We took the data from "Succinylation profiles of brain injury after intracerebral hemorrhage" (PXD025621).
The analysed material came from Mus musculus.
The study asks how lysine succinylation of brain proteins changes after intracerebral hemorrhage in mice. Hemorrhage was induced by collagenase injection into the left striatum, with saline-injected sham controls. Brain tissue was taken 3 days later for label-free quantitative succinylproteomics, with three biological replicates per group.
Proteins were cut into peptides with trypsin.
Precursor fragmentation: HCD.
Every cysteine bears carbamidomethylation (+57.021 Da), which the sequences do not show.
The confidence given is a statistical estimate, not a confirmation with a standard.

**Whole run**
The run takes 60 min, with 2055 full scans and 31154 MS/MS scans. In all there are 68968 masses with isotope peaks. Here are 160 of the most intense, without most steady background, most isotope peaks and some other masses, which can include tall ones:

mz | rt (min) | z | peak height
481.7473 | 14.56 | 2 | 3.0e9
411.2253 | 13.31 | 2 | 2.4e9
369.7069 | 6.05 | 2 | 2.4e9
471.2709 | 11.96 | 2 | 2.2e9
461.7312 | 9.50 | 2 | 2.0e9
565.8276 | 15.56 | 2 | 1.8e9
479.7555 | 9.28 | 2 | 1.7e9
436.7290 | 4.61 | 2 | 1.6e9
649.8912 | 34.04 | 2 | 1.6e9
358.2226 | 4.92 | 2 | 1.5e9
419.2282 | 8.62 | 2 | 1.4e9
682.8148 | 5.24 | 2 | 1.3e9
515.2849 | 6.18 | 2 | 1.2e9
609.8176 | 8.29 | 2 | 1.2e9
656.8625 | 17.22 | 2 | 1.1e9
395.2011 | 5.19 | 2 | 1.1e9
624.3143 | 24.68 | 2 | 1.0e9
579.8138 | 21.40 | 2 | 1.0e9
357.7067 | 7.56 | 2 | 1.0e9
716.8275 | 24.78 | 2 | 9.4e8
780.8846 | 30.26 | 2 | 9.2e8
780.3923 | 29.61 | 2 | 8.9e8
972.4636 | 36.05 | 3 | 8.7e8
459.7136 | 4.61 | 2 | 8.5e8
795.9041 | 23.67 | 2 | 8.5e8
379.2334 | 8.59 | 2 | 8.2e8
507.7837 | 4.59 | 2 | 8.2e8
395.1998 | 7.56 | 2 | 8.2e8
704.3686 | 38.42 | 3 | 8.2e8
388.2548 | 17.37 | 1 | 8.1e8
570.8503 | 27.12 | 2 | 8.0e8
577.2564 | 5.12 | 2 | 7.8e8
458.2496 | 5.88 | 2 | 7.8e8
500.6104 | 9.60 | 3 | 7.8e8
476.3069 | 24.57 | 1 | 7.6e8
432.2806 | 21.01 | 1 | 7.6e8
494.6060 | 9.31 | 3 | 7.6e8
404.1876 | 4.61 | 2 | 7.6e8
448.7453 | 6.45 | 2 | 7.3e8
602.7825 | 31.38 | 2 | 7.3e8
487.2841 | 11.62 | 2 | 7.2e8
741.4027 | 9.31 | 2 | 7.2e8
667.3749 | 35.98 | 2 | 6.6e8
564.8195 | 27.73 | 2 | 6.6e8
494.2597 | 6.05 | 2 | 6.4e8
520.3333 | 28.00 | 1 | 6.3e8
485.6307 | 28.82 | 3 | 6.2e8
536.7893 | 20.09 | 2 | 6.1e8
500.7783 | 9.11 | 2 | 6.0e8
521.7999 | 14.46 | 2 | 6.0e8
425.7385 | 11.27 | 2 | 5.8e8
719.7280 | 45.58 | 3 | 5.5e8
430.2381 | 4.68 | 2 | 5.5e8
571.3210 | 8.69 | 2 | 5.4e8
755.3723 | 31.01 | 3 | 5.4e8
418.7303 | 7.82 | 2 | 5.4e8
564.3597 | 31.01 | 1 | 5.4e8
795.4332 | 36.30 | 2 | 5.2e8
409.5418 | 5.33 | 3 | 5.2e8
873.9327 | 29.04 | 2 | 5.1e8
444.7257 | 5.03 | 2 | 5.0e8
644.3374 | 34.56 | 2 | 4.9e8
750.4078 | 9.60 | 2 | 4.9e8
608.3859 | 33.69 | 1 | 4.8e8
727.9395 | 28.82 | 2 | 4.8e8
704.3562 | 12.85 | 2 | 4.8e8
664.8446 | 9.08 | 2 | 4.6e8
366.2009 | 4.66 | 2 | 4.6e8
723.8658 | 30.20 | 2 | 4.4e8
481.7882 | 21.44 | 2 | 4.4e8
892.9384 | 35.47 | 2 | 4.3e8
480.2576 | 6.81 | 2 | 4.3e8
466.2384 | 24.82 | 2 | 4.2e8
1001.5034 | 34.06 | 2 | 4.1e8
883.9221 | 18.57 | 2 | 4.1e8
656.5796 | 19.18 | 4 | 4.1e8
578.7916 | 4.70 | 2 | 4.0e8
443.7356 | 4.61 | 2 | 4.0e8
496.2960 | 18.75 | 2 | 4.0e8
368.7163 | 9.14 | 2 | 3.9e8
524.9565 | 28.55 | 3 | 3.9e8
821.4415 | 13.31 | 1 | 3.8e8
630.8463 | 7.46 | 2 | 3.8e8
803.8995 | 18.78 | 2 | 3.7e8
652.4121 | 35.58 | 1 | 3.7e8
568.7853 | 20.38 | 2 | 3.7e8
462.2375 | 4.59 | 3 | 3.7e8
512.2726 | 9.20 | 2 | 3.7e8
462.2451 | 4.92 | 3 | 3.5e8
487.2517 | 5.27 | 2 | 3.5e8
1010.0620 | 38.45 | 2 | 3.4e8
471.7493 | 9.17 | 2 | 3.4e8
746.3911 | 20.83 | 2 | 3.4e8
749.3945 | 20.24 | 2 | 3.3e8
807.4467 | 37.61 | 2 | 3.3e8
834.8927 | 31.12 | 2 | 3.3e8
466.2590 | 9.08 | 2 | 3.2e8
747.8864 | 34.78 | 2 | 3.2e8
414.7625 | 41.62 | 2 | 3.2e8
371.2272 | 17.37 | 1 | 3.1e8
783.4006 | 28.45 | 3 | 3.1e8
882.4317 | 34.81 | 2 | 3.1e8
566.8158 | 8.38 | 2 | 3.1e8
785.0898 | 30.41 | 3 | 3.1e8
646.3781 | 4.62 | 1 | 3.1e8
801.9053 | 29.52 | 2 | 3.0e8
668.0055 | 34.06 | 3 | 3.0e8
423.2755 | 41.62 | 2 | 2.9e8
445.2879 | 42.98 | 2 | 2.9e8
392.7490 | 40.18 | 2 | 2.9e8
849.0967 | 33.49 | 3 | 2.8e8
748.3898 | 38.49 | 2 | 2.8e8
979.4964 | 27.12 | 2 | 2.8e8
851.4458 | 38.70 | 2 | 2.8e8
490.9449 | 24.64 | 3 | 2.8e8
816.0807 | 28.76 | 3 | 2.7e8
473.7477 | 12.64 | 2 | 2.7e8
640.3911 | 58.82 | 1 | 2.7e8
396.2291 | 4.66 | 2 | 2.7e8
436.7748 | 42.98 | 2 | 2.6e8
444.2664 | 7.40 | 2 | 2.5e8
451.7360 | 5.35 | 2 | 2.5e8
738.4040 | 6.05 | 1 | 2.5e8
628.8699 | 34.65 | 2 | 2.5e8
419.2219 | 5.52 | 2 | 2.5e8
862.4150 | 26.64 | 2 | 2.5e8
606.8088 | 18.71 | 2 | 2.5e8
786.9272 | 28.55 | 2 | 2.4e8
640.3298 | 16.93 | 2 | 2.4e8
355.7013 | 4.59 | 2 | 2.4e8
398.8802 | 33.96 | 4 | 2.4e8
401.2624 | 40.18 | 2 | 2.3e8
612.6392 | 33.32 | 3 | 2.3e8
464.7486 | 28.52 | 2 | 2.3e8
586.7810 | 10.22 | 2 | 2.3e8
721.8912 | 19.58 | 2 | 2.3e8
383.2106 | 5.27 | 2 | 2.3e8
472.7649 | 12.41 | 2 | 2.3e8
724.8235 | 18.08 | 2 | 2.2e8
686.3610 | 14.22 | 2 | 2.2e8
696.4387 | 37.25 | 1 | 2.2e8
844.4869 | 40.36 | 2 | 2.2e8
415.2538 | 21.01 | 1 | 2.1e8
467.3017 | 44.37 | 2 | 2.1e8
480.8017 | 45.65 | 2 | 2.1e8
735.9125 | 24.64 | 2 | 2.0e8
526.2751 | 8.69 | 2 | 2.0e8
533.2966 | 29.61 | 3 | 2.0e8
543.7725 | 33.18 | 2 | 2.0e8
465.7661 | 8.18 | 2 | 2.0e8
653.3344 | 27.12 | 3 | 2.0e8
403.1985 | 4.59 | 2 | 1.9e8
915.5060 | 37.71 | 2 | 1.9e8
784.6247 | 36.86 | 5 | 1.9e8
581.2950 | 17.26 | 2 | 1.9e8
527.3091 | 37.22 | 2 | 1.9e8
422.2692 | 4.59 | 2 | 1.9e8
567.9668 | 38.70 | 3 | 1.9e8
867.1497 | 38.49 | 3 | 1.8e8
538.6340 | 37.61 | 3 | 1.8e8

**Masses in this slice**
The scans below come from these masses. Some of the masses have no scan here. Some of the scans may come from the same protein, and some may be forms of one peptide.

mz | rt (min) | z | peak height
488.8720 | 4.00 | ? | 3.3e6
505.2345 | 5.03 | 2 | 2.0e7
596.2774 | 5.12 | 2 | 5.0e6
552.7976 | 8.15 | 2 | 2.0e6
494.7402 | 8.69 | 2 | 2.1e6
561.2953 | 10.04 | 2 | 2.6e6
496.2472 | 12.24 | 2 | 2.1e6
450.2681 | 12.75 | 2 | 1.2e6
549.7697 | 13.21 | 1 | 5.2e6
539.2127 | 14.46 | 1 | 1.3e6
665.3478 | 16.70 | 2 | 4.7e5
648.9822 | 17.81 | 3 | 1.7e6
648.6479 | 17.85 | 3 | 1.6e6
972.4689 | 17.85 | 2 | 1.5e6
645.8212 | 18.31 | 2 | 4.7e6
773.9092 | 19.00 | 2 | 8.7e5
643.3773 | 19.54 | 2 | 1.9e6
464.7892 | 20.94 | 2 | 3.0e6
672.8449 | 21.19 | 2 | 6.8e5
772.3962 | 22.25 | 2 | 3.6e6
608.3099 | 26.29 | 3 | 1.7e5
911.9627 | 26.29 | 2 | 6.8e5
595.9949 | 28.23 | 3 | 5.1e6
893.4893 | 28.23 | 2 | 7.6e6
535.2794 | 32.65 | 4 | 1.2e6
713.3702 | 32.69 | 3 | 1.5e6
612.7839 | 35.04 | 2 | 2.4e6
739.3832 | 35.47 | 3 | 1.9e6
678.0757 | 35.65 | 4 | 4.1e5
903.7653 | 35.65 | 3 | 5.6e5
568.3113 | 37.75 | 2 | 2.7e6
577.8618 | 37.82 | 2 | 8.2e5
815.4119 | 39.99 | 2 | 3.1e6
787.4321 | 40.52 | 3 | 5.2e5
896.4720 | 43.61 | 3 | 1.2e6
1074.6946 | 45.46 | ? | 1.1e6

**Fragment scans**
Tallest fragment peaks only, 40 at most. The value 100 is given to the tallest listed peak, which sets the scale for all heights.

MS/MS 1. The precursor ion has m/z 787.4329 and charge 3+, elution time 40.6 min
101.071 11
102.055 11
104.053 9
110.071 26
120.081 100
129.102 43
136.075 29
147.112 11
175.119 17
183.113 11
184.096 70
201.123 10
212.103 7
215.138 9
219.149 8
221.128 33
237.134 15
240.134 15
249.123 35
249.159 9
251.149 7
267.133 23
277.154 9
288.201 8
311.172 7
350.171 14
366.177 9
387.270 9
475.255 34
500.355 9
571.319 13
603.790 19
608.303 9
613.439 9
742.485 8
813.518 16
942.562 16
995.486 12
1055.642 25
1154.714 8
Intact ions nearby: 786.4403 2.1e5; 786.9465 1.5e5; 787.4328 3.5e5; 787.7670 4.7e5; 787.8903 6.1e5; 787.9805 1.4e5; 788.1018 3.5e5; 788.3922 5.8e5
Matches:
1) VHELEQQNK[Succinyl]VLEAELLVLR - near certain
From: Neurofilament light polypeptide (Nefl, P08551)
Labelled peaks: Imm-Q = 101.071; Imm-E = 102.055; Imm-H = 110.071; y1+ = 175.119; b2+ = 237.134; b4++ = 240.134; y2+ = 288.201; b3+ = 366.177; y3+ = 387.270; y4+ = 500.355; b9++ = 603.790; b5+ = 608.303; y5+ = 613.439; y6+ = 742.485; y7+ = 813.518; y8+ = 942.562; y9+ = 1055.642; y10+ = 1154.714

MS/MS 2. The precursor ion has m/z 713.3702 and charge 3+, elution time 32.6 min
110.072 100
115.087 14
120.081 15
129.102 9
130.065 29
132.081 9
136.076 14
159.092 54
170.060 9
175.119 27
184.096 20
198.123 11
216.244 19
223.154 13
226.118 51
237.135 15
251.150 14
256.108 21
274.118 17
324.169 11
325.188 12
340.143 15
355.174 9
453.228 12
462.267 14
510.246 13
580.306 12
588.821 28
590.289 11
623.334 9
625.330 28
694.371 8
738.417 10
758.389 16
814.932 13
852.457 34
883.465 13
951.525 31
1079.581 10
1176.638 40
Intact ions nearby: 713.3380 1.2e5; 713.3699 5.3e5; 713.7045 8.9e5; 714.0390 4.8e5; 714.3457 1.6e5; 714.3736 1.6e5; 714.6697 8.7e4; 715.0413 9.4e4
Matches:
1) WSVHIAMHPQVNIYSVTR - near certain
From: Fascin (Fscn1, Q61553)
Labelled peaks: Imm-H = 110.072; Imm-Y = 136.076; Imm-W = 159.092; y1+ = 175.119; int PQ-CO = 198.123; int HI-CO = 223.154; int PQ = 226.118; int VH = 237.135; int HI = 251.150; b2-H2O+ = 256.108; b2+ = 274.118; int SVH = 324.169; int PQV = 325.188; int AMH = 340.143; b3-H2O+ = 355.174; int HIAM = 453.228; y4+ = 462.267; b4+ = 510.246; y10-NH3++ = 580.306; y10++ = 588.821; b5+ = 623.334; y5+ = 625.330; b6+ = 694.371; y6+ = 738.417; y13++ = 758.389; y14++ = 814.932; y7+ = 852.457; y15++ = 883.465; y8+ = 951.525; y9+ = 1079.581; y10+ = 1176.638

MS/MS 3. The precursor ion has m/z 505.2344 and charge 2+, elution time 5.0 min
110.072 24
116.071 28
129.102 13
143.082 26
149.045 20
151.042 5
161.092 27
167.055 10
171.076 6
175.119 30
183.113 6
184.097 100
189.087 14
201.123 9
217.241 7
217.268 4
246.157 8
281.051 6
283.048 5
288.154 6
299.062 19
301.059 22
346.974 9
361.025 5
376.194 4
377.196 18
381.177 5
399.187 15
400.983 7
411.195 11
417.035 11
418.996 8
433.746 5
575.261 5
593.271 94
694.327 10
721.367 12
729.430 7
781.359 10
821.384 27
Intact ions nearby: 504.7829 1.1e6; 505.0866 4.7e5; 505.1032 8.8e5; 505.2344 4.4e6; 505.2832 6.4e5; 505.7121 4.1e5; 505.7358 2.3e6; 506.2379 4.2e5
Matches:
1) STK[Succinyl]SEMAR - near certain
From: Neurofilament light polypeptide (Nefl, P08551)
Labelled peaks: a2+ = 161.092; b2-H2O+ = 171.076; y1+ = 175.119; b2+ = 189.087; y2+ = 246.157; y3+ = 377.196; b3-H2O+ = 399.187; y6++ = 411.195; y5-H2O+ = 575.261; y5+ = 593.271; y6+ = 821.384

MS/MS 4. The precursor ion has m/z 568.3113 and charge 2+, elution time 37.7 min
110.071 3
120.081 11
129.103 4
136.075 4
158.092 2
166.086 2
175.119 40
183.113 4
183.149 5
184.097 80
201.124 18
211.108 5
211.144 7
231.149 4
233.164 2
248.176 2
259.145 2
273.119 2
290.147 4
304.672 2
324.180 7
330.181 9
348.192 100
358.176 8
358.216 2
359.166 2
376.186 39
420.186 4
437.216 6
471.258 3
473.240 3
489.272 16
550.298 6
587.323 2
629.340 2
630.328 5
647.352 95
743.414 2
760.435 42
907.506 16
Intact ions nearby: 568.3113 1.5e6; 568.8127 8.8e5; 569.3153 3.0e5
Matches:
1) K[Succinyl]FLPLFDR - near certain
From: 10 kDa heat shock protein, mitochondrial (Hspe1, Q64433)
Labelled peaks: Imm-F = 120.081; y1-NH3+ = 158.092; y1+ = 175.119; int LP-CO = 183.149; a1+ = 201.124; int LP = 211.144; y2-NH3+ = 273.119; y2+ = 290.147; y5++ = 324.180; a2+ = 348.192; b2-H2O+ = 358.176; int FLP = 358.216; b2+ = 376.186; y3-NH3+ = 420.186; y3+ = 437.216; b3-H2O+ = 471.258; int PLFD = 473.240; b3+ = 489.272; y4+ = 550.298; y5-H2O+ = 629.340; y5-NH3+ = 630.328; y5+ = 647.352; y6-NH3+ = 743.414; y6+ = 760.435; y7+ = 907.506

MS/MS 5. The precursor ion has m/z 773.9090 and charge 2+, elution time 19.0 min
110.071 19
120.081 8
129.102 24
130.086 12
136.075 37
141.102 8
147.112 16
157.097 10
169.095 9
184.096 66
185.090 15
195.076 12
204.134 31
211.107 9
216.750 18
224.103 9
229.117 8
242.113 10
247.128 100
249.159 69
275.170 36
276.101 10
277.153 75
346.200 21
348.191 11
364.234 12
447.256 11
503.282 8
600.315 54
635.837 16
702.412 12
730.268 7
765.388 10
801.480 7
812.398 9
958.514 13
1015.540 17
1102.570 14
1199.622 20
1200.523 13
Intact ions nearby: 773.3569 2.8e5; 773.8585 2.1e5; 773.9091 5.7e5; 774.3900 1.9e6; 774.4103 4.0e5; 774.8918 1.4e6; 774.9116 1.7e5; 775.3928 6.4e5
Matches:
1) YLAPSGPSGTLK[Succinyl]AGK - near certain
From: Fascin (Fscn1, Q61553)
Labelled peaks: y1-H2O+ = 129.102; y1-NH3+ = 130.086; Imm-Y = 136.075; int AP-CO = 141.102; y1+ = 147.112; int PS-CO = 157.097; int AP = 169.095; int PS = 185.090; y2+ = 204.134; int PSG-H2O = 224.103; int PSG = 242.113; a2+ = 249.159; y3+ = 275.170; b2+ = 277.153; b3+ = 348.191; y4+ = 503.282; y12++ = 600.315; y13++ = 635.837; precursor-NH3++ = 765.388; b9-H2O+ = 812.398; y9+ = 958.514; y10+ = 1015.540; y11+ = 1102.570; y12+ = 1199.622

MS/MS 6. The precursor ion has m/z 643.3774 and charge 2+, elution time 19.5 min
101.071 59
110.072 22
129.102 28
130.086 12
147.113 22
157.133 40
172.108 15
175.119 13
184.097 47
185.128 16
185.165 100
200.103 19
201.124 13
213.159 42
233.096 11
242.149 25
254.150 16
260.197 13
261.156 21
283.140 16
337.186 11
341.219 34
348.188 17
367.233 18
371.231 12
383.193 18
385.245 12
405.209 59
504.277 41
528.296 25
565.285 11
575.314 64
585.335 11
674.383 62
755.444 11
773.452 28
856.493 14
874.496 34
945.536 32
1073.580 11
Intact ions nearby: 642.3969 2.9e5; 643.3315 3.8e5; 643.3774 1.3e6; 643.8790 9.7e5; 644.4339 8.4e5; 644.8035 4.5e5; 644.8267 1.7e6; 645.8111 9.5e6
Matches:
1) VLQATVVAVGSGGK - near certain
From: 10 kDa heat shock protein, mitochondrial (Hspe1, Q64433)
Labelled peaks: Imm-Q = 101.071; y1-H2O+ = 129.102; y1-NH3+ = 130.086; y1+ = 147.113; int QA-CO = 172.108; a2+ = 185.165; int QA = 200.103; int TV = 201.124; b2+ = 213.159; int LQ = 242.149; y3+ = 261.156; b3+ = 341.219; y4+ = 348.188; int ATVV = 371.231; y5+ = 405.209; y6+ = 504.277; y12-H2O++ = 528.296; y7+ = 575.314; y13-NH3++ = 585.335; y8+ = 674.383; y9-H2O+ = 755.444; y9+ = 773.452; y10-H2O+ = 856.493; y10+ = 874.496; y11+ = 945.536

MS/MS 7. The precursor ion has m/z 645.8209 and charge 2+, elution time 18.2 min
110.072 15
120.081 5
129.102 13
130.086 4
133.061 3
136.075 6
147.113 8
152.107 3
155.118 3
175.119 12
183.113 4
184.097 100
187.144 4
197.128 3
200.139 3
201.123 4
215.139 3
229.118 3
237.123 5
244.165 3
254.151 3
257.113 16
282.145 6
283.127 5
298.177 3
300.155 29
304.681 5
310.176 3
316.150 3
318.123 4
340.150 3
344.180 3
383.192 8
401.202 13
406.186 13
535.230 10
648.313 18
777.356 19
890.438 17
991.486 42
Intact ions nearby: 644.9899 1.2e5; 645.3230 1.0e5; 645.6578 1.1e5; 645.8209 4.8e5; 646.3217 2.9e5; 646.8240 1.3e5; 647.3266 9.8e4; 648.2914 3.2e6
Matches:
1) AK[Succinyl]TLEIEACR - near certain
From: Neurofilament light polypeptide (Nefl, P08551)
Labelled peaks: y1+ = 175.119; int TL-CO = 187.144; int TL-H2O = 197.128; int TL = 215.139; b2-H2O+ = 282.145; b2-NH3+ = 283.127; b2+ = 300.155; y5-NH3++ = 316.150; y2-NH3+ = 318.123; int TLE = 344.180; b3-H2O+ = 383.192; b3+ = 401.202; y3+ = 406.186; y4+ = 535.230; y5+ = 648.313; y6+ = 777.356; y7+ = 890.438; y8+ = 991.486

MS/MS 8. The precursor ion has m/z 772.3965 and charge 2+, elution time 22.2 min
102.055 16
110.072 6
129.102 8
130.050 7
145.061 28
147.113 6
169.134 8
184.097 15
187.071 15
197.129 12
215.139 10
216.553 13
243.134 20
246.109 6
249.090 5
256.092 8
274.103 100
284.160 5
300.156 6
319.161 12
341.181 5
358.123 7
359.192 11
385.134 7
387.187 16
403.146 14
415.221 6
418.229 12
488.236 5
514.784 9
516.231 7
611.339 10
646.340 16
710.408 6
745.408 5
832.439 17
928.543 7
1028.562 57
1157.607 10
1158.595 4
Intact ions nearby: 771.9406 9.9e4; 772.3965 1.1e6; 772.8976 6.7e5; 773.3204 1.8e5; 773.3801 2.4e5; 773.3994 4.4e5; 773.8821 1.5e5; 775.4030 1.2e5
Matches:
1) SGEIEPVSVK[Succinyl]VGDK - near certain
From: 10 kDa heat shock protein, mitochondrial (Hspe1, Q64433)
Labelled peaks: Imm-E = 102.055; y1-H2O+ = 129.102; b2+ = 145.061; y1+ = 147.113; int PV-CO = 169.134; int GE = 187.071; int PV = 197.129; int EI-CO = 215.139; int EI = 243.134; a3+ = 246.109; b3-H2O+ = 256.092; b3+ = 274.103; int PVS = 284.160; int GEI = 300.156; y3+ = 319.161; a4+ = 359.192; b4+ = 387.187; int SVK[Succinyl] = 415.221; y4+ = 418.229; a5+ = 488.236; y9++ = 514.784; b5+ = 516.231; int PVSVK[Succinyl] = 611.339; y5+ = 646.340; int PVSVK[Succinyl]V = 710.408; y6+ = 745.408; y7+ = 832.439; y9+ = 1028.562; y10+ = 1157.607

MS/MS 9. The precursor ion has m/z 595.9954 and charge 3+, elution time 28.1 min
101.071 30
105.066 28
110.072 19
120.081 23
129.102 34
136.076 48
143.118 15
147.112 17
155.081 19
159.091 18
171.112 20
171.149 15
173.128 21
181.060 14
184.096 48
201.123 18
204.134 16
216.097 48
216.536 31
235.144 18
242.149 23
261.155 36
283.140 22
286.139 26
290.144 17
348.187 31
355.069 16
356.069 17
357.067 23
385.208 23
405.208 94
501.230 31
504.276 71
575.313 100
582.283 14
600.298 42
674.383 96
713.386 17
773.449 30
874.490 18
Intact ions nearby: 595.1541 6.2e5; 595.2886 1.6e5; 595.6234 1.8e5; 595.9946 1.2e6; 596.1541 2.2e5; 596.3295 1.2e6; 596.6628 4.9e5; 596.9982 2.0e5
Compared with scan 6, the neutral mass is about 500.22 Da heavier. Recurring here: that scan's y3+, y4+, y5+, y6+, y7+, y8+, y9+ and y10+. Shifted by that mass: that scan's b2+ to 713.386 (b6+ here).
Matches:
1) SQGK[Succinyl]VLQATVVAVGSGGK - near certain
From: 10 kDa heat shock protein, mitochondrial (Hspe1, Q64433)
Labelled peaks: Imm-Q = 101.071; y1-H2O+ = 129.102; int VA-CO = 143.118; y1+ = 147.112; int VA = 171.112; int TV-CO = 173.128; int TV = 201.123; y2+ = 204.134; b2+ = 216.097; int LQ = 242.149; y3+ = 261.155; int GK[Succinyl] = 286.139; y4+ = 348.187; int GK[Succinyl]V = 385.208; y5+ = 405.208; b4+ = 501.230; y6+ = 504.276; y7+ = 575.313; b5-H2O+ = 582.283; b5+ = 600.298; y8+ = 674.383; b6+ = 713.386; y9+ = 773.449; y10+ = 874.490

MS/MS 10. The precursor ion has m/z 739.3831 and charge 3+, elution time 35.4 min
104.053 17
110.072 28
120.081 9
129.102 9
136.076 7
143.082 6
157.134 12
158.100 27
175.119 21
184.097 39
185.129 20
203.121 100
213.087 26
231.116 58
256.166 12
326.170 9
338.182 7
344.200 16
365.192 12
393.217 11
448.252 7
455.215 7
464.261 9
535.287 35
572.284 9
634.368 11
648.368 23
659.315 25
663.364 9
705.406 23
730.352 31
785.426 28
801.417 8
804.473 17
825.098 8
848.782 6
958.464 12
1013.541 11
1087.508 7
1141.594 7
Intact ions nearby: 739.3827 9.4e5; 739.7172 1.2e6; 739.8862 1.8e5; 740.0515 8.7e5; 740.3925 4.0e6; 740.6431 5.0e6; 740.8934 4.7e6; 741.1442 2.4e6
Matches:
1) LNHVAVAVPDLEK[Succinyl]ASSFYR - near certain
From: Methylmalonyl-CoA epimerase, mitochondrial (Mcee, Q9D1I5)
Labelled peaks: Imm-H = 110.072; Imm-F = 120.081; Imm-Y = 136.076; y1+ = 175.119; int PDL = 326.170; y2+ = 338.182; b7-H2O++ = 344.200; b3+ = 365.192; int PDLE = 455.215; b4+ = 464.261; y4+ = 572.284; b6+ = 634.368; y5+ = 659.315; b7+ = 705.406; y6+ = 730.352; b8+ = 804.473; y7+ = 958.464; y8+ = 1087.508

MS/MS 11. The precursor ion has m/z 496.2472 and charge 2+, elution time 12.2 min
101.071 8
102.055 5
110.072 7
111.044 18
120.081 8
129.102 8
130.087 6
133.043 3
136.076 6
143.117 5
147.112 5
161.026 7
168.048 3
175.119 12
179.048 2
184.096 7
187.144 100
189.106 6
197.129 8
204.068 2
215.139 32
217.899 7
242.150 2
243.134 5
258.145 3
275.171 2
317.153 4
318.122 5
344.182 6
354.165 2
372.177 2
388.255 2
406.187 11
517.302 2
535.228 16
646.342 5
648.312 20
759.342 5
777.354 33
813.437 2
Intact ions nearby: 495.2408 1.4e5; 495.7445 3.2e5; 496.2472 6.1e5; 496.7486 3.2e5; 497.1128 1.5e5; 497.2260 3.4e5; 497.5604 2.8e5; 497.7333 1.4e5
Against scan 7, this peptide measures about 299.15 Da lighter. Recurring here: scan 7's y1+, y3+, y4+, y5+ and y6+.
Matches:
1) TLEIEACR - near certain
From: Neurofilament light polypeptide (Nefl, P08551)
Labelled peaks: Imm-E = 102.055; Imm-C(cam) = 133.043; y1+ = 175.119; a2+ = 187.144; b2-H2O+ = 197.129; b2+ = 215.139; int LE = 243.134; y2-NH3+ = 318.122; b3+ = 344.182; int EIE-H2O = 354.165; int EIE = 372.177; y3+ = 406.187; y4+ = 535.228; y5+ = 648.312; y6-H2O+ = 759.342; y6+ = 777.354

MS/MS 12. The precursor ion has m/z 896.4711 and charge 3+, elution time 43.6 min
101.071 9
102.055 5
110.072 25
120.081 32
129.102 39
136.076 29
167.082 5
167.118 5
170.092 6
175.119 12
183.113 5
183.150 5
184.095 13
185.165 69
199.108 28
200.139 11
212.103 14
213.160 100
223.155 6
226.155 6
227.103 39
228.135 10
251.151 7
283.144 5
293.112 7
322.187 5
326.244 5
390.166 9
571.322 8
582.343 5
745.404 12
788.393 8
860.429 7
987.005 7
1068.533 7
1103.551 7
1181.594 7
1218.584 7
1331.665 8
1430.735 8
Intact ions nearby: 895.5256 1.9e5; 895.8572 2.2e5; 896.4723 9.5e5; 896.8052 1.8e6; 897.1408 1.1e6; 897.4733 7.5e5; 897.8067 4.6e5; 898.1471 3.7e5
Matches:
1) VLLPEYGGTK[Succinyl]VVLDDKDYFLFR - near certain
From: 10 kDa heat shock protein, mitochondrial (Hspe1, Q64433)
Labelled peaks: Imm-E = 102.055; Imm-F = 120.081; Imm-Y = 136.076; y1+ = 175.119; a2+ = 185.165; int PE-CO = 199.108; b2+ = 213.160; int PE = 227.103; int EY = 293.112; y2+ = 322.187; b3+ = 326.244; int PEY = 390.166; y4+ = 582.343; y5+ = 745.404; y6+ = 860.429; y16++ = 987.005; y17++ = 1068.533; y8+ = 1103.551; y19++ = 1181.594; y9+ = 1218.584; y10+ = 1331.665; y11+ = 1430.735

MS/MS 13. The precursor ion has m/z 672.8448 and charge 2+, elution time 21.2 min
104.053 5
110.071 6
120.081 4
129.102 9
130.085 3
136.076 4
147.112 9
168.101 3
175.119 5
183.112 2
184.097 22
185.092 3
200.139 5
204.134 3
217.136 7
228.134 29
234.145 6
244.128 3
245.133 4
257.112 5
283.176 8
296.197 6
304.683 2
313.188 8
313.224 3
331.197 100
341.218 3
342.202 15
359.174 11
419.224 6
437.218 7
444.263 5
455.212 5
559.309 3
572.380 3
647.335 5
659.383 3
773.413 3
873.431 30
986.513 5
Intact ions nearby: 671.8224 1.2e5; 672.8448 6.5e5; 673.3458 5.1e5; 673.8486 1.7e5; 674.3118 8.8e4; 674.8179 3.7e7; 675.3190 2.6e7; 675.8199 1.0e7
Matches:
1) GGIMLPEK[Succinyl]SQGK - near certain
From: 10 kDa heat shock protein, mitochondrial (Hspe1, Q64433)
Labelled peaks: Imm-M = 104.053; y1-H2O+ = 129.102; y1-NH3+ = 130.085; y1+ = 147.112; a3+ = 200.139; y2+ = 204.134; b3+ = 228.134; b4+ = 359.174; y4+ = 419.224; y7++ = 437.218; int PEK[Succinyl] = 455.212; y5+ = 647.335; y7+ = 873.431; y8+ = 986.513

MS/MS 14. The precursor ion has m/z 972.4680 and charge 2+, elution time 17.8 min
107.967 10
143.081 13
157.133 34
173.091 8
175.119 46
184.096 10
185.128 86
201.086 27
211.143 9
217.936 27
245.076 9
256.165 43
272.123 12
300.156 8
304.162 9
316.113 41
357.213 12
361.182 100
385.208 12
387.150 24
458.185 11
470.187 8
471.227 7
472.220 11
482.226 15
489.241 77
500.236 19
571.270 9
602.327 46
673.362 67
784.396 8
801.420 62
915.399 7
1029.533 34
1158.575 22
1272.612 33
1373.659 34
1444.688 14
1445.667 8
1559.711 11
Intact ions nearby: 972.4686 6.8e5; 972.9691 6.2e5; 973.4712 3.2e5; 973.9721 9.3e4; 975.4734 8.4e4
Matches:
1) LAAEDATNEK[Succinyl]QALQGER - near certain
From: Neurofilament light polypeptide (Nefl, P08551)
Labelled peaks: int AA = 143.081; a2+ = 157.133; int AT = 173.091; y1+ = 175.119; b2+ = 185.128; int AE = 201.086; int ED = 245.076; b3+ = 256.165; int AAE = 272.123; y2+ = 304.162; int AED = 316.113; a4+ = 357.213; y3+ = 361.182; b4+ = 385.208; int AAED = 387.150; y4-H2O+ = 471.227; y4-NH3+ = 472.220; b5-H2O+ = 482.226; y4+ = 489.241; b5+ = 500.236; b6+ = 571.270; y5+ = 602.327; y6+ = 673.362; y7-NH3+ = 784.396; y7+ = 801.420; b9+ = 915.399; y8+ = 1029.533; y9+ = 1158.575; y10+ = 1272.612; y11+ = 1373.659; y12+ = 1444.688; y13+ = 1559.711

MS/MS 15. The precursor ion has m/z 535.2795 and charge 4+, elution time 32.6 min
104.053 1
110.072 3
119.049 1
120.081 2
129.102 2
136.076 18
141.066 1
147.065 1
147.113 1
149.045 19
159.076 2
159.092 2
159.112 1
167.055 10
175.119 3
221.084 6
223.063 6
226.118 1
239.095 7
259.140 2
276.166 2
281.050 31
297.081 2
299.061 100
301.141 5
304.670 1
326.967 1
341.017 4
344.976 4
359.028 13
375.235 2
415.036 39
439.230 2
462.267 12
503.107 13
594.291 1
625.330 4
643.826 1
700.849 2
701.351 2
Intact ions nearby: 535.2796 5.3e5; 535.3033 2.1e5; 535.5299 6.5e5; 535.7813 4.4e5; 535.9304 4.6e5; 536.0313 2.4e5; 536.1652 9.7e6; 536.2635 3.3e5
Same neutral mass as scan 2, at another charge and at about the same time. Shared peaks include that scan's y1+, y4+ and y5+.
Matches:
1) WSVHIAMHPQVNIYSVTR - very likely
From: Fascin (Fscn1, Q61553)
Labelled peaks: Imm-M = 104.053; Imm-H = 110.072; Imm-Y = 136.076; Imm-W = 159.092; y1+ = 175.119; y2-NH3+ = 259.140; y2+ = 276.166; y3+ = 375.235; y4+ = 462.267; b10++ = 594.291; y5+ = 625.330; b11++ = 643.826; b12++ = 700.849; b12++ isotope = 701.351

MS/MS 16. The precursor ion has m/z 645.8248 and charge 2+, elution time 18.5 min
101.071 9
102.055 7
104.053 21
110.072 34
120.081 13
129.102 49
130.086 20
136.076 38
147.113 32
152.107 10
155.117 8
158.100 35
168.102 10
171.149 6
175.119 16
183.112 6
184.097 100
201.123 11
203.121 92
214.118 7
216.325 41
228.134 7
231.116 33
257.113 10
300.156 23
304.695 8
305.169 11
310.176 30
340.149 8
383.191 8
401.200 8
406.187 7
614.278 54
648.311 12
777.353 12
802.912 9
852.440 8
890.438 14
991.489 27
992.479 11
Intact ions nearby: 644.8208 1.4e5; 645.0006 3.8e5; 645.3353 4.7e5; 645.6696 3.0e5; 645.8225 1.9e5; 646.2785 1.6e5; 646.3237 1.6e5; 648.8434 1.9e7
The same precursor as scan 7 and at about the same time. Recurring here: scan 7's b2+, b3+, y1+, y3+, y5+, y6+, y7+ and y8+.
Matches:
1) AK[Succinyl]TLEIEACR - very likely
From: Neurofilament light polypeptide (Nefl, P08551)
Labelled peaks: Imm-E = 102.055; y1+ = 175.119; b2+ = 300.156; b3-H2O+ = 383.191; b3+ = 401.200; y3+ = 406.187; y5+ = 648.311; y6+ = 777.353; y7+ = 890.438; y8+ = 991.489

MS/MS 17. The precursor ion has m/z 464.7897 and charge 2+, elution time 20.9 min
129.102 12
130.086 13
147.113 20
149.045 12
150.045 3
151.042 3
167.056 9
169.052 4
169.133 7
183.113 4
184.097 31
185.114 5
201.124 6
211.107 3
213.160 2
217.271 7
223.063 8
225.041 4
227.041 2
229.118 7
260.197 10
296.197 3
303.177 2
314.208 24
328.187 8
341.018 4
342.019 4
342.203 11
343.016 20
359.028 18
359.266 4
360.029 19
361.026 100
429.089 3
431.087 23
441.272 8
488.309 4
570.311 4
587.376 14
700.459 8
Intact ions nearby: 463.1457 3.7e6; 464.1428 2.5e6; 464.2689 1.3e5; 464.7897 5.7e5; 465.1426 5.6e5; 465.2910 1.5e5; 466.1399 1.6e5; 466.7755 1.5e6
Matches:
1) K[Succinyl]VLEVIK - near certain
From: Dynein, axonemal, heavy chain 10 (Dnah10, D3YYQ8)
Labelled peaks: y1-H2O+ = 129.102; y1-NH3+ = 130.086; y1+ = 147.113; a1+ = 201.124; y2+ = 260.197; b2+ = 328.187; y3+ = 359.266; b3+ = 441.272; y4+ = 488.309; b4+ = 570.311; y6+ = 700.459

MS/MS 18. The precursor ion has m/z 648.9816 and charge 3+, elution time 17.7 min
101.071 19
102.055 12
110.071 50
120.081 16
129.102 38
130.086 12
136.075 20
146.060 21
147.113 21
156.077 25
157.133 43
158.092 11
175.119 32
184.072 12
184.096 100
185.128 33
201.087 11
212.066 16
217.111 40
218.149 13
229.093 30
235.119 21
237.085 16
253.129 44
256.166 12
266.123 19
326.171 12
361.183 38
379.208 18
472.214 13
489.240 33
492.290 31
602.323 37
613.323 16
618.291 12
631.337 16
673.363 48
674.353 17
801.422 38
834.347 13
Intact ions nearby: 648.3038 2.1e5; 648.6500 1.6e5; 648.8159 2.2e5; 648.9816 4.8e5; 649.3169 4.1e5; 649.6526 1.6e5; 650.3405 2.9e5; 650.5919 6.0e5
Matches:
1) LAAEDATNEK[Succinyl]QALQGER via the M+1 peak - very likely
From: Neurofilament light polypeptide (Nefl, P08551)
Labelled peaks: Imm-Q = 101.071; Imm-E = 102.055; a2+ = 157.133; y1-NH3+ = 158.092; y1+ = 175.119; b2+ = 185.128; b3+ = 256.166; y3+ = 361.183; y4-NH3+ = 472.214; y4+ = 489.240; y5+ = 602.323; y6+ = 673.363; y7+ = 801.422

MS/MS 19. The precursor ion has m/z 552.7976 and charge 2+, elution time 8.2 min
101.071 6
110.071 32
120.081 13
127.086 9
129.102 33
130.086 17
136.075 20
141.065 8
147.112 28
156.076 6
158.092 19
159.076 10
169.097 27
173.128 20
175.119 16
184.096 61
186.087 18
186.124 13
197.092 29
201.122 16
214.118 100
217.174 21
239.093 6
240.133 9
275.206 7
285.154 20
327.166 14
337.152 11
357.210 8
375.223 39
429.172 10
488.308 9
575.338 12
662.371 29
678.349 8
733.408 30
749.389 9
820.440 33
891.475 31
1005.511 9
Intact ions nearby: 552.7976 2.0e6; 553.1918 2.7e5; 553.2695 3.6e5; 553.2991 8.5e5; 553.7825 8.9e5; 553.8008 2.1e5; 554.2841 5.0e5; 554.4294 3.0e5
Matches:
1) VNASASSLK[Succinyl]K - near certain
From: Fascin (Fscn1, Q61553)
Labelled peaks: y1-H2O+ = 129.102; y1-NH3+ = 130.086; int AS-H2O = 141.065; y1+ = 147.112; int NA-CO = 158.092; int AS = 159.076; int SL-CO = 173.128; int NA = 186.087; a2+ = 186.124; b2-NH3+ = 197.092; int SL = 201.122; b2+ = 214.118; b3+ = 285.154; y2-H2O+ = 357.210; y2+ = 375.223; y3+ = 488.308; y4+ = 575.338; y5+ = 662.371; y6+ = 733.408; y7+ = 820.440; y8+ = 891.475; y9+ = 1005.511

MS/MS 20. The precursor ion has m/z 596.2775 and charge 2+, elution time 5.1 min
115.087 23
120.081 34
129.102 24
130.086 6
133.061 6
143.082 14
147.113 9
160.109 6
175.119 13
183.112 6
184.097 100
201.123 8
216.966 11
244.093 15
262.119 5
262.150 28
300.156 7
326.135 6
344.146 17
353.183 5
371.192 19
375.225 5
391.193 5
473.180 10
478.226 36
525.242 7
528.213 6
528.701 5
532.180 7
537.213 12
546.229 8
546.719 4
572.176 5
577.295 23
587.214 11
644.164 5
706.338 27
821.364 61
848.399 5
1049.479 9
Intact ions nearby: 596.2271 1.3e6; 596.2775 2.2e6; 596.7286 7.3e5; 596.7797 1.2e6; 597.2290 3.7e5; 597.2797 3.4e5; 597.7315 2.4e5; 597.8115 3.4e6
Matches:
1) AAK[Succinyl]DEVSESR - near certain
From: Neurofilament light polypeptide (Nefl, P08551)
Labelled peaks: a2+ = 115.087; b2+ = 143.082; y1+ = 175.119; y2+ = 262.150; int AK[Succinyl] = 300.156; int K[Succinyl]D = 344.146; b3-H2O+ = 353.183; b3+ = 371.192; y3+ = 391.193; y4+ = 478.226; y8++ = 525.242; y5+ = 577.295; y6+ = 706.338; y7+ = 821.364; y8+ = 1049.479

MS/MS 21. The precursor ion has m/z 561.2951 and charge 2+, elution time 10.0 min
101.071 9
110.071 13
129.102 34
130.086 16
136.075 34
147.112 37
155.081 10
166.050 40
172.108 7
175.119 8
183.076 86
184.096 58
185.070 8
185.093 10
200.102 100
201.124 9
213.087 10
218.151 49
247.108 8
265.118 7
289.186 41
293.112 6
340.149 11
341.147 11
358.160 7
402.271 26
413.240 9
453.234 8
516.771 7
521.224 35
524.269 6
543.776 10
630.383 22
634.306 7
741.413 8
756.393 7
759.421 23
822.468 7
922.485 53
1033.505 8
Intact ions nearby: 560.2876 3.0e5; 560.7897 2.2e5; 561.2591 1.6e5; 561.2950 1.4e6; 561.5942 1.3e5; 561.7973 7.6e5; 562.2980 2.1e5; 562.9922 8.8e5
Matches:
1) AQYEK[Succinyl]LAAK - near certain
From: Neurofilament light polypeptide (Nefl, P08551)
Labelled peaks: Imm-Q = 101.071; y1-H2O+ = 129.102; y1-NH3+ = 130.086; Imm-Y = 136.075; y1+ = 147.112; a2+ = 172.108; b2-NH3+ = 183.076; b2+ = 200.102; y2-NH3+ = 201.124; y2+ = 218.151; int YE-CO = 265.118; y3+ = 289.186; int YE = 293.112; int EK[Succinyl]-H2O = 340.149; int EK[Succinyl] = 358.160; y4+ = 402.271; int K[Succinyl]LA = 413.240; y7-NH3++ = 453.234; y8-H2O++ = 516.771; int YEK[Succinyl] = 521.224; y5+ = 630.383; int YEK[Succinyl]L = 634.306; y6-H2O+ = 741.413; y6+ = 759.421; y7+ = 922.485

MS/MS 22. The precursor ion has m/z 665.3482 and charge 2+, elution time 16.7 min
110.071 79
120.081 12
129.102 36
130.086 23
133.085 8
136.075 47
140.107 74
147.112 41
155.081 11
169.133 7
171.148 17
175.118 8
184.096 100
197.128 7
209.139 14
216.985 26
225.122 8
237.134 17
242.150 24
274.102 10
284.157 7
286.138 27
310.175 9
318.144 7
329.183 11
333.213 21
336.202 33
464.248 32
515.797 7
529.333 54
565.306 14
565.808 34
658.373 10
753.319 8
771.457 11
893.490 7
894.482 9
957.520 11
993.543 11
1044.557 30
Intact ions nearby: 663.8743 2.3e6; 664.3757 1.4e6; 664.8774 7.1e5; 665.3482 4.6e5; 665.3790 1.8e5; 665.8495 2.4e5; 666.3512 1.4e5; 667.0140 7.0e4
Matches:
1) GK[Succinyl]SGEIEPVSVK - near certain
From: 10 kDa heat shock protein, mitochondrial (Hspe1, Q64433)
Labelled peaks: y1-H2O+ = 129.102; y1-NH3+ = 130.086; y1+ = 147.112; int SGE = 274.102; int PVS = 284.157; b2+ = 286.138; y3+ = 333.213; y5+ = 529.333; y6+ = 658.373; y7+ = 771.457; y9+ = 957.520; y10+ = 1044.557

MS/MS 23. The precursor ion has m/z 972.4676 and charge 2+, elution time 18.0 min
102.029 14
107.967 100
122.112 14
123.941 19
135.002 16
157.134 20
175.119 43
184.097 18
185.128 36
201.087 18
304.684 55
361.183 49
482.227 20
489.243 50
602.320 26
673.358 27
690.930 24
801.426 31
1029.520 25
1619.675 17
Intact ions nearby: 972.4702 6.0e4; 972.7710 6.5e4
Same precursor as scan 14 and at about the same time. Shared peaks include scan 14's b2+, y1+, y3+, y4+, y5+, y6+, y7+ and y8+.
Matches:
1) LAAEDATNEK[Succinyl]QALQGER - near certain
From: Neurofilament light polypeptide (Nefl, P08551)
Labelled peaks: a2+ = 157.134; y1+ = 175.119; b2+ = 185.128; int AE = 201.087; y3+ = 361.183; b5-H2O+ = 482.227; y4+ = 489.243; y5+ = 602.320; y6+ = 673.358; y7+ = 801.426; y8+ = 1029.520

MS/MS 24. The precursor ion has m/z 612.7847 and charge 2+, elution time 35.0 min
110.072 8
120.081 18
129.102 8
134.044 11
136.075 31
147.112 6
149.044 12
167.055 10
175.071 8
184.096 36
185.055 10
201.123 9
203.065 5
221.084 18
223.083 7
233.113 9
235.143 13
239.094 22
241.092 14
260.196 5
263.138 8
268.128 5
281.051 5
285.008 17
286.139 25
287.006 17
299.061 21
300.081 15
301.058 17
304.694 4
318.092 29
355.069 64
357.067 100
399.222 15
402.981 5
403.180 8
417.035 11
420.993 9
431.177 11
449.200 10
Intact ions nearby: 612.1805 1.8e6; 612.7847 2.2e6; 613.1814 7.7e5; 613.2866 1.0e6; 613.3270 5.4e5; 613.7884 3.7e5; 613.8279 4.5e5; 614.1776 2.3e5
Matches:
1) DSDILGK[Succinyl]YVD - near certain
From: 10 kDa heat shock protein, mitochondrial (Hspe1, Q64433)
Labelled peaks: y1+ = 134.044; Imm-Y = 136.075; a2+ = 175.071; b2-H2O+ = 185.055; b2+ = 203.065; y2+ = 233.113; b3-H2O+ = 300.081; b3+ = 318.092; a4+ = 403.180; b4+ = 431.177

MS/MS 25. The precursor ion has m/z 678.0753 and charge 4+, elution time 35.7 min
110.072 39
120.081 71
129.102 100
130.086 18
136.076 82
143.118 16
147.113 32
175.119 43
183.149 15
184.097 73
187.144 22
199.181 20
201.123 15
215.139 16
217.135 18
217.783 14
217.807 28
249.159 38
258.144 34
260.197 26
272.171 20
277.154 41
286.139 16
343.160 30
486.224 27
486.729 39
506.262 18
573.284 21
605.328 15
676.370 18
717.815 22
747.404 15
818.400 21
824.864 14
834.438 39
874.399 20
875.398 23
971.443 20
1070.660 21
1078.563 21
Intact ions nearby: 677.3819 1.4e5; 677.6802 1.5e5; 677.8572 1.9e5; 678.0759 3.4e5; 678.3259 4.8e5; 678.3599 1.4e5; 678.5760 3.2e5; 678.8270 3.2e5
Matches:
1) NK[Succinyl]AGGMHHVCIEVDNISAAVMDLK - very likely
From: Methylmalonyl-CoA epimerase, mitochondrial (Mcee, Q9D1I5)
Labelled peaks: Imm-H = 110.072; y1-H2O+ = 129.102; y1-NH3+ = 130.086; y1+ = 147.113; y2+ = 260.197; b2+ = 343.160; y4+ = 506.262; y5+ = 605.328; y6+ = 676.370; b12++ = 717.815; y7+ = 747.404; b14++ = 824.864; y8+ = 834.438

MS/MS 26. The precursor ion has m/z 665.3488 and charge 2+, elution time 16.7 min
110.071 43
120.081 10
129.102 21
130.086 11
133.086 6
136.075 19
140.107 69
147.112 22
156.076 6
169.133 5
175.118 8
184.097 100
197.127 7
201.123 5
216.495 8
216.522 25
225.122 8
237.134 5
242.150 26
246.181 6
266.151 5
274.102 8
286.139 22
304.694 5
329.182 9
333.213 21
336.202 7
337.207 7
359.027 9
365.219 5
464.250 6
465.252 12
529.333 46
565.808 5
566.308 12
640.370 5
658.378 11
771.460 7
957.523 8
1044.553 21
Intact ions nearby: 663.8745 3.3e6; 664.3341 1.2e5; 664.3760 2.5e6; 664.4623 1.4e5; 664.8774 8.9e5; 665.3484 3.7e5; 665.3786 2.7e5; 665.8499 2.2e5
The same precursor as scan 22 and at about the same time. Recurring here: that scan's b2+, y1+, y3+, y5+, y6+, y7+, y9+ and y10+.
Matches:
1) GK[Succinyl]SGEIEPVSVK - near certain
From: 10 kDa heat shock protein, mitochondrial (Hspe1, Q64433)
Labelled peaks: y1-H2O+ = 129.102; y1-NH3+ = 130.086; y1+ = 147.112; y2+ = 246.181; int SGE = 274.102; b2+ = 286.139; y3+ = 333.213; y5+ = 529.333; y6-H2O+ = 640.370; y6+ = 658.378; y7+ = 771.460; y9+ = 957.523; y10+ = 1044.553

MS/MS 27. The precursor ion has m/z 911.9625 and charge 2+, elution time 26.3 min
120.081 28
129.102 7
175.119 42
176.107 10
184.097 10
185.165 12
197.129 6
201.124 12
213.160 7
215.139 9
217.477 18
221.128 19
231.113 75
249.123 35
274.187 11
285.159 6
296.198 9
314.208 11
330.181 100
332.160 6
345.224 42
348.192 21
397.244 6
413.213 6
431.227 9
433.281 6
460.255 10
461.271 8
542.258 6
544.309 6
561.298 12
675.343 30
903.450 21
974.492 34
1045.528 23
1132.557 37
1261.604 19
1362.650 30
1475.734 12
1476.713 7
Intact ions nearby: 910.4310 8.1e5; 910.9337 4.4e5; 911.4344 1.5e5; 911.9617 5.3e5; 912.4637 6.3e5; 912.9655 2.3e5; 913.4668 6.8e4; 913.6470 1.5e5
Matches:
1) FTVLTESAAK[Succinyl]NTDAVR - near certain
From: Neurofilament light polypeptide (Nefl, P08551)
Labelled peaks: Imm-F = 120.081; y1+ = 175.119; int VL-CO = 185.165; int LT-H2O = 197.129; int TV = 201.124; int VL = 213.160; int LT = 215.139; a2+ = 221.128; b2-H2O+ = 231.113; b2+ = 249.123; y2+ = 274.187; int TVL-H2O = 296.198; int TVL = 314.208; b3-H2O+ = 330.181; y3+ = 345.224; b3+ = 348.192; a4+ = 433.281; y4+ = 460.255; b4+ = 461.271; b5-H2O+ = 544.309; y5+ = 561.298; y6+ = 675.343; y7+ = 903.450; y8+ = 974.492; y9+ = 1045.528; y10+ = 1132.557; y11+ = 1261.604; y12+ = 1362.650; y13+ = 1475.734

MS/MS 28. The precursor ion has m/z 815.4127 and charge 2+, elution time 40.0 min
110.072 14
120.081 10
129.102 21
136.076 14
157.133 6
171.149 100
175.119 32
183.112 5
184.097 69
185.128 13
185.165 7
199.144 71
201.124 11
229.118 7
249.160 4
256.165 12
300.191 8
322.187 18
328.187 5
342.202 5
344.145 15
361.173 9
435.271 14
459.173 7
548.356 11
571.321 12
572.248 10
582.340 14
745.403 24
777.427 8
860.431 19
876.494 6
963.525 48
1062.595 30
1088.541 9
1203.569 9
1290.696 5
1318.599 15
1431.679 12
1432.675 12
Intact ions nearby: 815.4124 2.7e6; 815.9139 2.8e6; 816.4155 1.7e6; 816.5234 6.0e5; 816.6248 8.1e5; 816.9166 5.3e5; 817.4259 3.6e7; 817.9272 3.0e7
Against scan 12, this peptide measures about 1057.58 Da lighter. The peaks in common include that scan's y1+, y2+, y4+, y5+ and y6+.
Matches:
1) VVLDDK[Succinyl]DYFLFR - near certain
From: 10 kDa heat shock protein, mitochondrial (Hspe1, Q64433)
Labelled peaks: Imm-F = 120.081; Imm-Y = 136.076; a2+ = 171.149; y1+ = 175.119; b2+ = 199.144; int LD-CO = 201.124; int LD = 229.118; y2+ = 322.187; int VLD = 328.187; int DK[Succinyl] = 344.145; y3+ = 435.271; int DDK[Succinyl] = 459.173; y4+ = 582.340; y5+ = 745.403; y6+ = 860.431; y7+ = 1088.541; y8+ = 1203.569; y9+ = 1318.599; y10+ = 1431.679; y10+ isotope = 1432.675

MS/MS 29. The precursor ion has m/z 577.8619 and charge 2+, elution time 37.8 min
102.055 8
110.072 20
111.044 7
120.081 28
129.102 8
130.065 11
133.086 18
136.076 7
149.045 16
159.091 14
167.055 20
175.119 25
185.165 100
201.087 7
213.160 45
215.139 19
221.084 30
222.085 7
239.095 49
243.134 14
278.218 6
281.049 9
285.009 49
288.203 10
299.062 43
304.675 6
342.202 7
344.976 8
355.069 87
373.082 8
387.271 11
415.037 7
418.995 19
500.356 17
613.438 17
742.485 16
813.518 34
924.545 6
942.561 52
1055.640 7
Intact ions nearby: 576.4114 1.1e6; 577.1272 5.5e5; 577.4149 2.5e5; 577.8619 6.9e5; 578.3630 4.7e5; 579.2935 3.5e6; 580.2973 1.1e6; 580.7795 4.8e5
Compared with scan 1, the neutral mass is about 1205.57 Da lighter. The peaks in common include that scan's y2+, y3+, y4+, y5+, y6+, y7+, y8+ and y9+.
Matches:
1) VLEAELLVLR - near certain
From: Neurofilament light polypeptide (Nefl, P08551)
Labelled peaks: Imm-E = 102.055; y1+ = 175.119; a2+ = 185.165; b2+ = 213.160; y2+ = 288.203; b3+ = 342.202; y3+ = 387.271; y4+ = 500.356; y5+ = 613.438; y6+ = 742.485; y7+ = 813.518; y8-H2O+ = 924.545; y8+ = 942.561; y9+ = 1055.640

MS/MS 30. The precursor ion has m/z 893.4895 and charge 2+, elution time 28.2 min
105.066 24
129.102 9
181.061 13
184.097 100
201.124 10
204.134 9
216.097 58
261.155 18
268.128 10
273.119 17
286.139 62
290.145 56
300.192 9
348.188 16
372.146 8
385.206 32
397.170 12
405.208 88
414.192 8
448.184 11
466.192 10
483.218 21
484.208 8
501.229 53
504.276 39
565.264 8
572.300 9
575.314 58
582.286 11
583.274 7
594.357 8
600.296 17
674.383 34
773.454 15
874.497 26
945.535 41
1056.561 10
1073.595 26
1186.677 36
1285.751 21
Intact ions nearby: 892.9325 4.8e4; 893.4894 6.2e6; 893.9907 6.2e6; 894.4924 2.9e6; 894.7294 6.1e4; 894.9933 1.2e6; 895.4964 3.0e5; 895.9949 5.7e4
The same neutral mass as scan 9, at another charge and at about the same time. Shared peaks include that scan's y3+, y4+, y5+, y6+, y7+, y8+, y9+ and y10+.
Matches:
1) SQGK[Succinyl]VLQATVVAVGSGGK - near certain
From: 10 kDa heat shock protein, mitochondrial (Hspe1, Q64433)
Labelled peaks: y1-H2O+ = 129.102; int TV = 201.124; y2+ = 204.134; b2+ = 216.097; y3+ = 261.155; b3+ = 273.119; int GK[Succinyl] = 286.139; int TVV = 300.192; y4+ = 348.188; int GK[Succinyl]V = 385.206; y5+ = 405.208; b4-H2O+ = 483.218; b4-NH3+ = 484.208; b4+ = 501.229; y6+ = 504.276; a5+ = 572.300; y7+ = 575.314; b5-H2O+ = 582.286; b5-NH3+ = 583.274; b5+ = 600.296; y8+ = 674.383; y9+ = 773.454; y10+ = 874.497; y11+ = 945.535; y12-NH3+ = 1056.561; y12+ = 1073.595; y13+ = 1186.677; y14+ = 1285.751

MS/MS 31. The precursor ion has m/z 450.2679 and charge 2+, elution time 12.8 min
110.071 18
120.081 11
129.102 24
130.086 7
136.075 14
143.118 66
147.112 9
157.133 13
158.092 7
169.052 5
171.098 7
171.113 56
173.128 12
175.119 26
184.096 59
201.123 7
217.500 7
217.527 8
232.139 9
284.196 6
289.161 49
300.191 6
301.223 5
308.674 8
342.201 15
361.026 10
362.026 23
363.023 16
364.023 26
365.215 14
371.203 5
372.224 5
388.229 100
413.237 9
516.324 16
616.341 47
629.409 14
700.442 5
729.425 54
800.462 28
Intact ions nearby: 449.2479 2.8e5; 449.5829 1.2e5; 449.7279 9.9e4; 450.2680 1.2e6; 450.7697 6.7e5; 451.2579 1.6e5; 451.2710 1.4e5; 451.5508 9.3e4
Matches:
1) VALK[Succinyl]VGGR - near certain
From: Fascin (Fscn1, Q61553)
Labelled peaks: a2+ = 143.118; y1-NH3+ = 158.092; b2+ = 171.113; y1+ = 175.119; y2+ = 232.139; b3+ = 284.196; y3+ = 289.161; y5++ = 308.674; int LK[Succinyl] = 342.201; y6++ = 365.215; y4-NH3+ = 371.203; y4+ = 388.229; int ALK[Succinyl] = 413.237; y5+ = 616.341; y6+ = 729.425; y7+ = 800.462

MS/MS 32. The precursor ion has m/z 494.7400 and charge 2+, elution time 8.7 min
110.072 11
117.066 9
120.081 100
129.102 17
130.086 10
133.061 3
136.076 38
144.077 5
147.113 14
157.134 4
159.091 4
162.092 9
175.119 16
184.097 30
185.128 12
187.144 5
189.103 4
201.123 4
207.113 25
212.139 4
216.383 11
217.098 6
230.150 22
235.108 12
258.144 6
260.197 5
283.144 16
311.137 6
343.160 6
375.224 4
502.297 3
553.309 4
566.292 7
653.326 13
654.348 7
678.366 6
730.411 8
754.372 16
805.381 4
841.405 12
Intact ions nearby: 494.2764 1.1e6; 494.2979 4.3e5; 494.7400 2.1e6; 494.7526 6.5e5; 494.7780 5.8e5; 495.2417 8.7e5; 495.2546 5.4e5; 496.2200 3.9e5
Matches:
1) FSTSYK[Succinyl]R - very likely
From: Neurofilament light polypeptide (Nefl, P08551)
Labelled peaks: Imm-F = 120.081; Imm-Y = 136.076; y1+ = 175.119; a2+ = 207.113; b2-H2O+ = 217.098; b2+ = 235.108; y3+ = 566.292; y4+ = 653.326; y5+ = 754.372; y6+ = 841.405

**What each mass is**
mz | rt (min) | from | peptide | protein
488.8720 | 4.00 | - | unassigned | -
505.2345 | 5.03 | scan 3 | STK[Succinyl]SEMAR | Nefl
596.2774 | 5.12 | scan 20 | AAK[Succinyl]DEVSESR | Nefl
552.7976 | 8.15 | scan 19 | VNASASSLK[Succinyl]K | Fscn1
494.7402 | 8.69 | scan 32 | FSTSYK[Succinyl]R | Nefl
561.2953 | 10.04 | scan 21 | AQYEK[Succinyl]LAAK | Nefl
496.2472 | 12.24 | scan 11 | TLEIEACR | Nefl
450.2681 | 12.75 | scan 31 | VALK[Succinyl]VGGR | Fscn1
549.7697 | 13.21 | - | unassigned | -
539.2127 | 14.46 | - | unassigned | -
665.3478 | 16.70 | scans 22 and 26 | GK[Succinyl]SGEIEPVSVK | Hspe1
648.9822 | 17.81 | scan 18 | LAAEDATNEK[Succinyl]QALQGER via the M+1 peak | Nefl
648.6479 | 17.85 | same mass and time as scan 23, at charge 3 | LAAEDATNEK[Succinyl]QALQGER | Nefl
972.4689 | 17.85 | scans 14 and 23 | LAAEDATNEK[Succinyl]QALQGER | Nefl
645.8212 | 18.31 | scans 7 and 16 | AK[Succinyl]TLEIEACR | Nefl
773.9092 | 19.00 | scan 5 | YLAPSGPSGTLK[Succinyl]AGK | Fscn1
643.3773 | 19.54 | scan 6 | VLQATVVAVGSGGK | Hspe1
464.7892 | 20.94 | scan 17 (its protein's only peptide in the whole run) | K[Succinyl]VLEVIK | Dnah10 (rests on one peptide)
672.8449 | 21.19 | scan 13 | GGIMLPEK[Succinyl]SQGK | Hspe1
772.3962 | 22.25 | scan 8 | SGEIEPVSVK[Succinyl]VGDK | Hspe1
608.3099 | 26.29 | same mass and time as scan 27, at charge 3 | FTVLTESAAK[Succinyl]NTDAVR | Nefl
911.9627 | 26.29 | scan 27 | FTVLTESAAK[Succinyl]NTDAVR | Nefl
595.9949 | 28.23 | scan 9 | SQGK[Succinyl]VLQATVVAVGSGGK | Hspe1
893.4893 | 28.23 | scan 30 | SQGK[Succinyl]VLQATVVAVGSGGK | Hspe1
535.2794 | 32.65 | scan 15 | WSVHIAMHPQVNIYSVTR | Fscn1
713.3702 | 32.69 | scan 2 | WSVHIAMHPQVNIYSVTR | Fscn1
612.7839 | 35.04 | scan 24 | DSDILGK[Succinyl]YVD | Hspe1
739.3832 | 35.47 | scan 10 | LNHVAVAVPDLEK[Succinyl]ASSFYR | Mcee
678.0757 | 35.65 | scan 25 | NK[Succinyl]AGGMHHVCIEVDNISAAVMDLK | Mcee
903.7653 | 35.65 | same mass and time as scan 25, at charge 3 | NK[Succinyl]AGGMHHVCIEVDNISAAVMDLK | Mcee
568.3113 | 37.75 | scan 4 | K[Succinyl]FLPLFDR | Hspe1
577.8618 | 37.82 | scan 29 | VLEAELLVLR | Nefl
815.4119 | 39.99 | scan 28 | VVLDDK[Succinyl]DYFLFR | Hspe1
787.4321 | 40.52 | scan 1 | VHELEQQNK[Succinyl]VLEAELLVLR | Nefl
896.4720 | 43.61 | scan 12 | VLLPEYGGTK[Succinyl]VVLDDKDYFLFR | Hspe1
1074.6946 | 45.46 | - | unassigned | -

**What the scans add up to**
- Scans 1, 3, 7, 11, 14, 16, 18, 20, 21, 23, 27, 29 and 32: 10 peptides of Neurofilament light polypeptide (Nefl, P08551). These scans cover residues 10-16, 108-126, 148-164, 264-272, 285-310, 315-324 and 361-368 of its 543 residues.
- Scans 2, 5, 15, 19 and 31: 4 peptides of Fascin (Fscn1, Q61553). These scans cover residues 33-42, 132-149, 230-244 and 461-468 of its 493 residues.
- Scans 4, 6, 8, 9, 12, 13, 22, 24, 26, 28 and 30: 9 peptides of 10 kDa heat shock protein, mitochondrial (Hspe1, Q64433). These scans cover residues 8-15 and 29-102 of its 102 residues.
- Scans 10 and 25: 2 peptides of Methylmalonyl-CoA epimerase, mitochondrial (Mcee, Q9D1I5). These scans cover residues 50-68 and 117-140 of its 178 residues.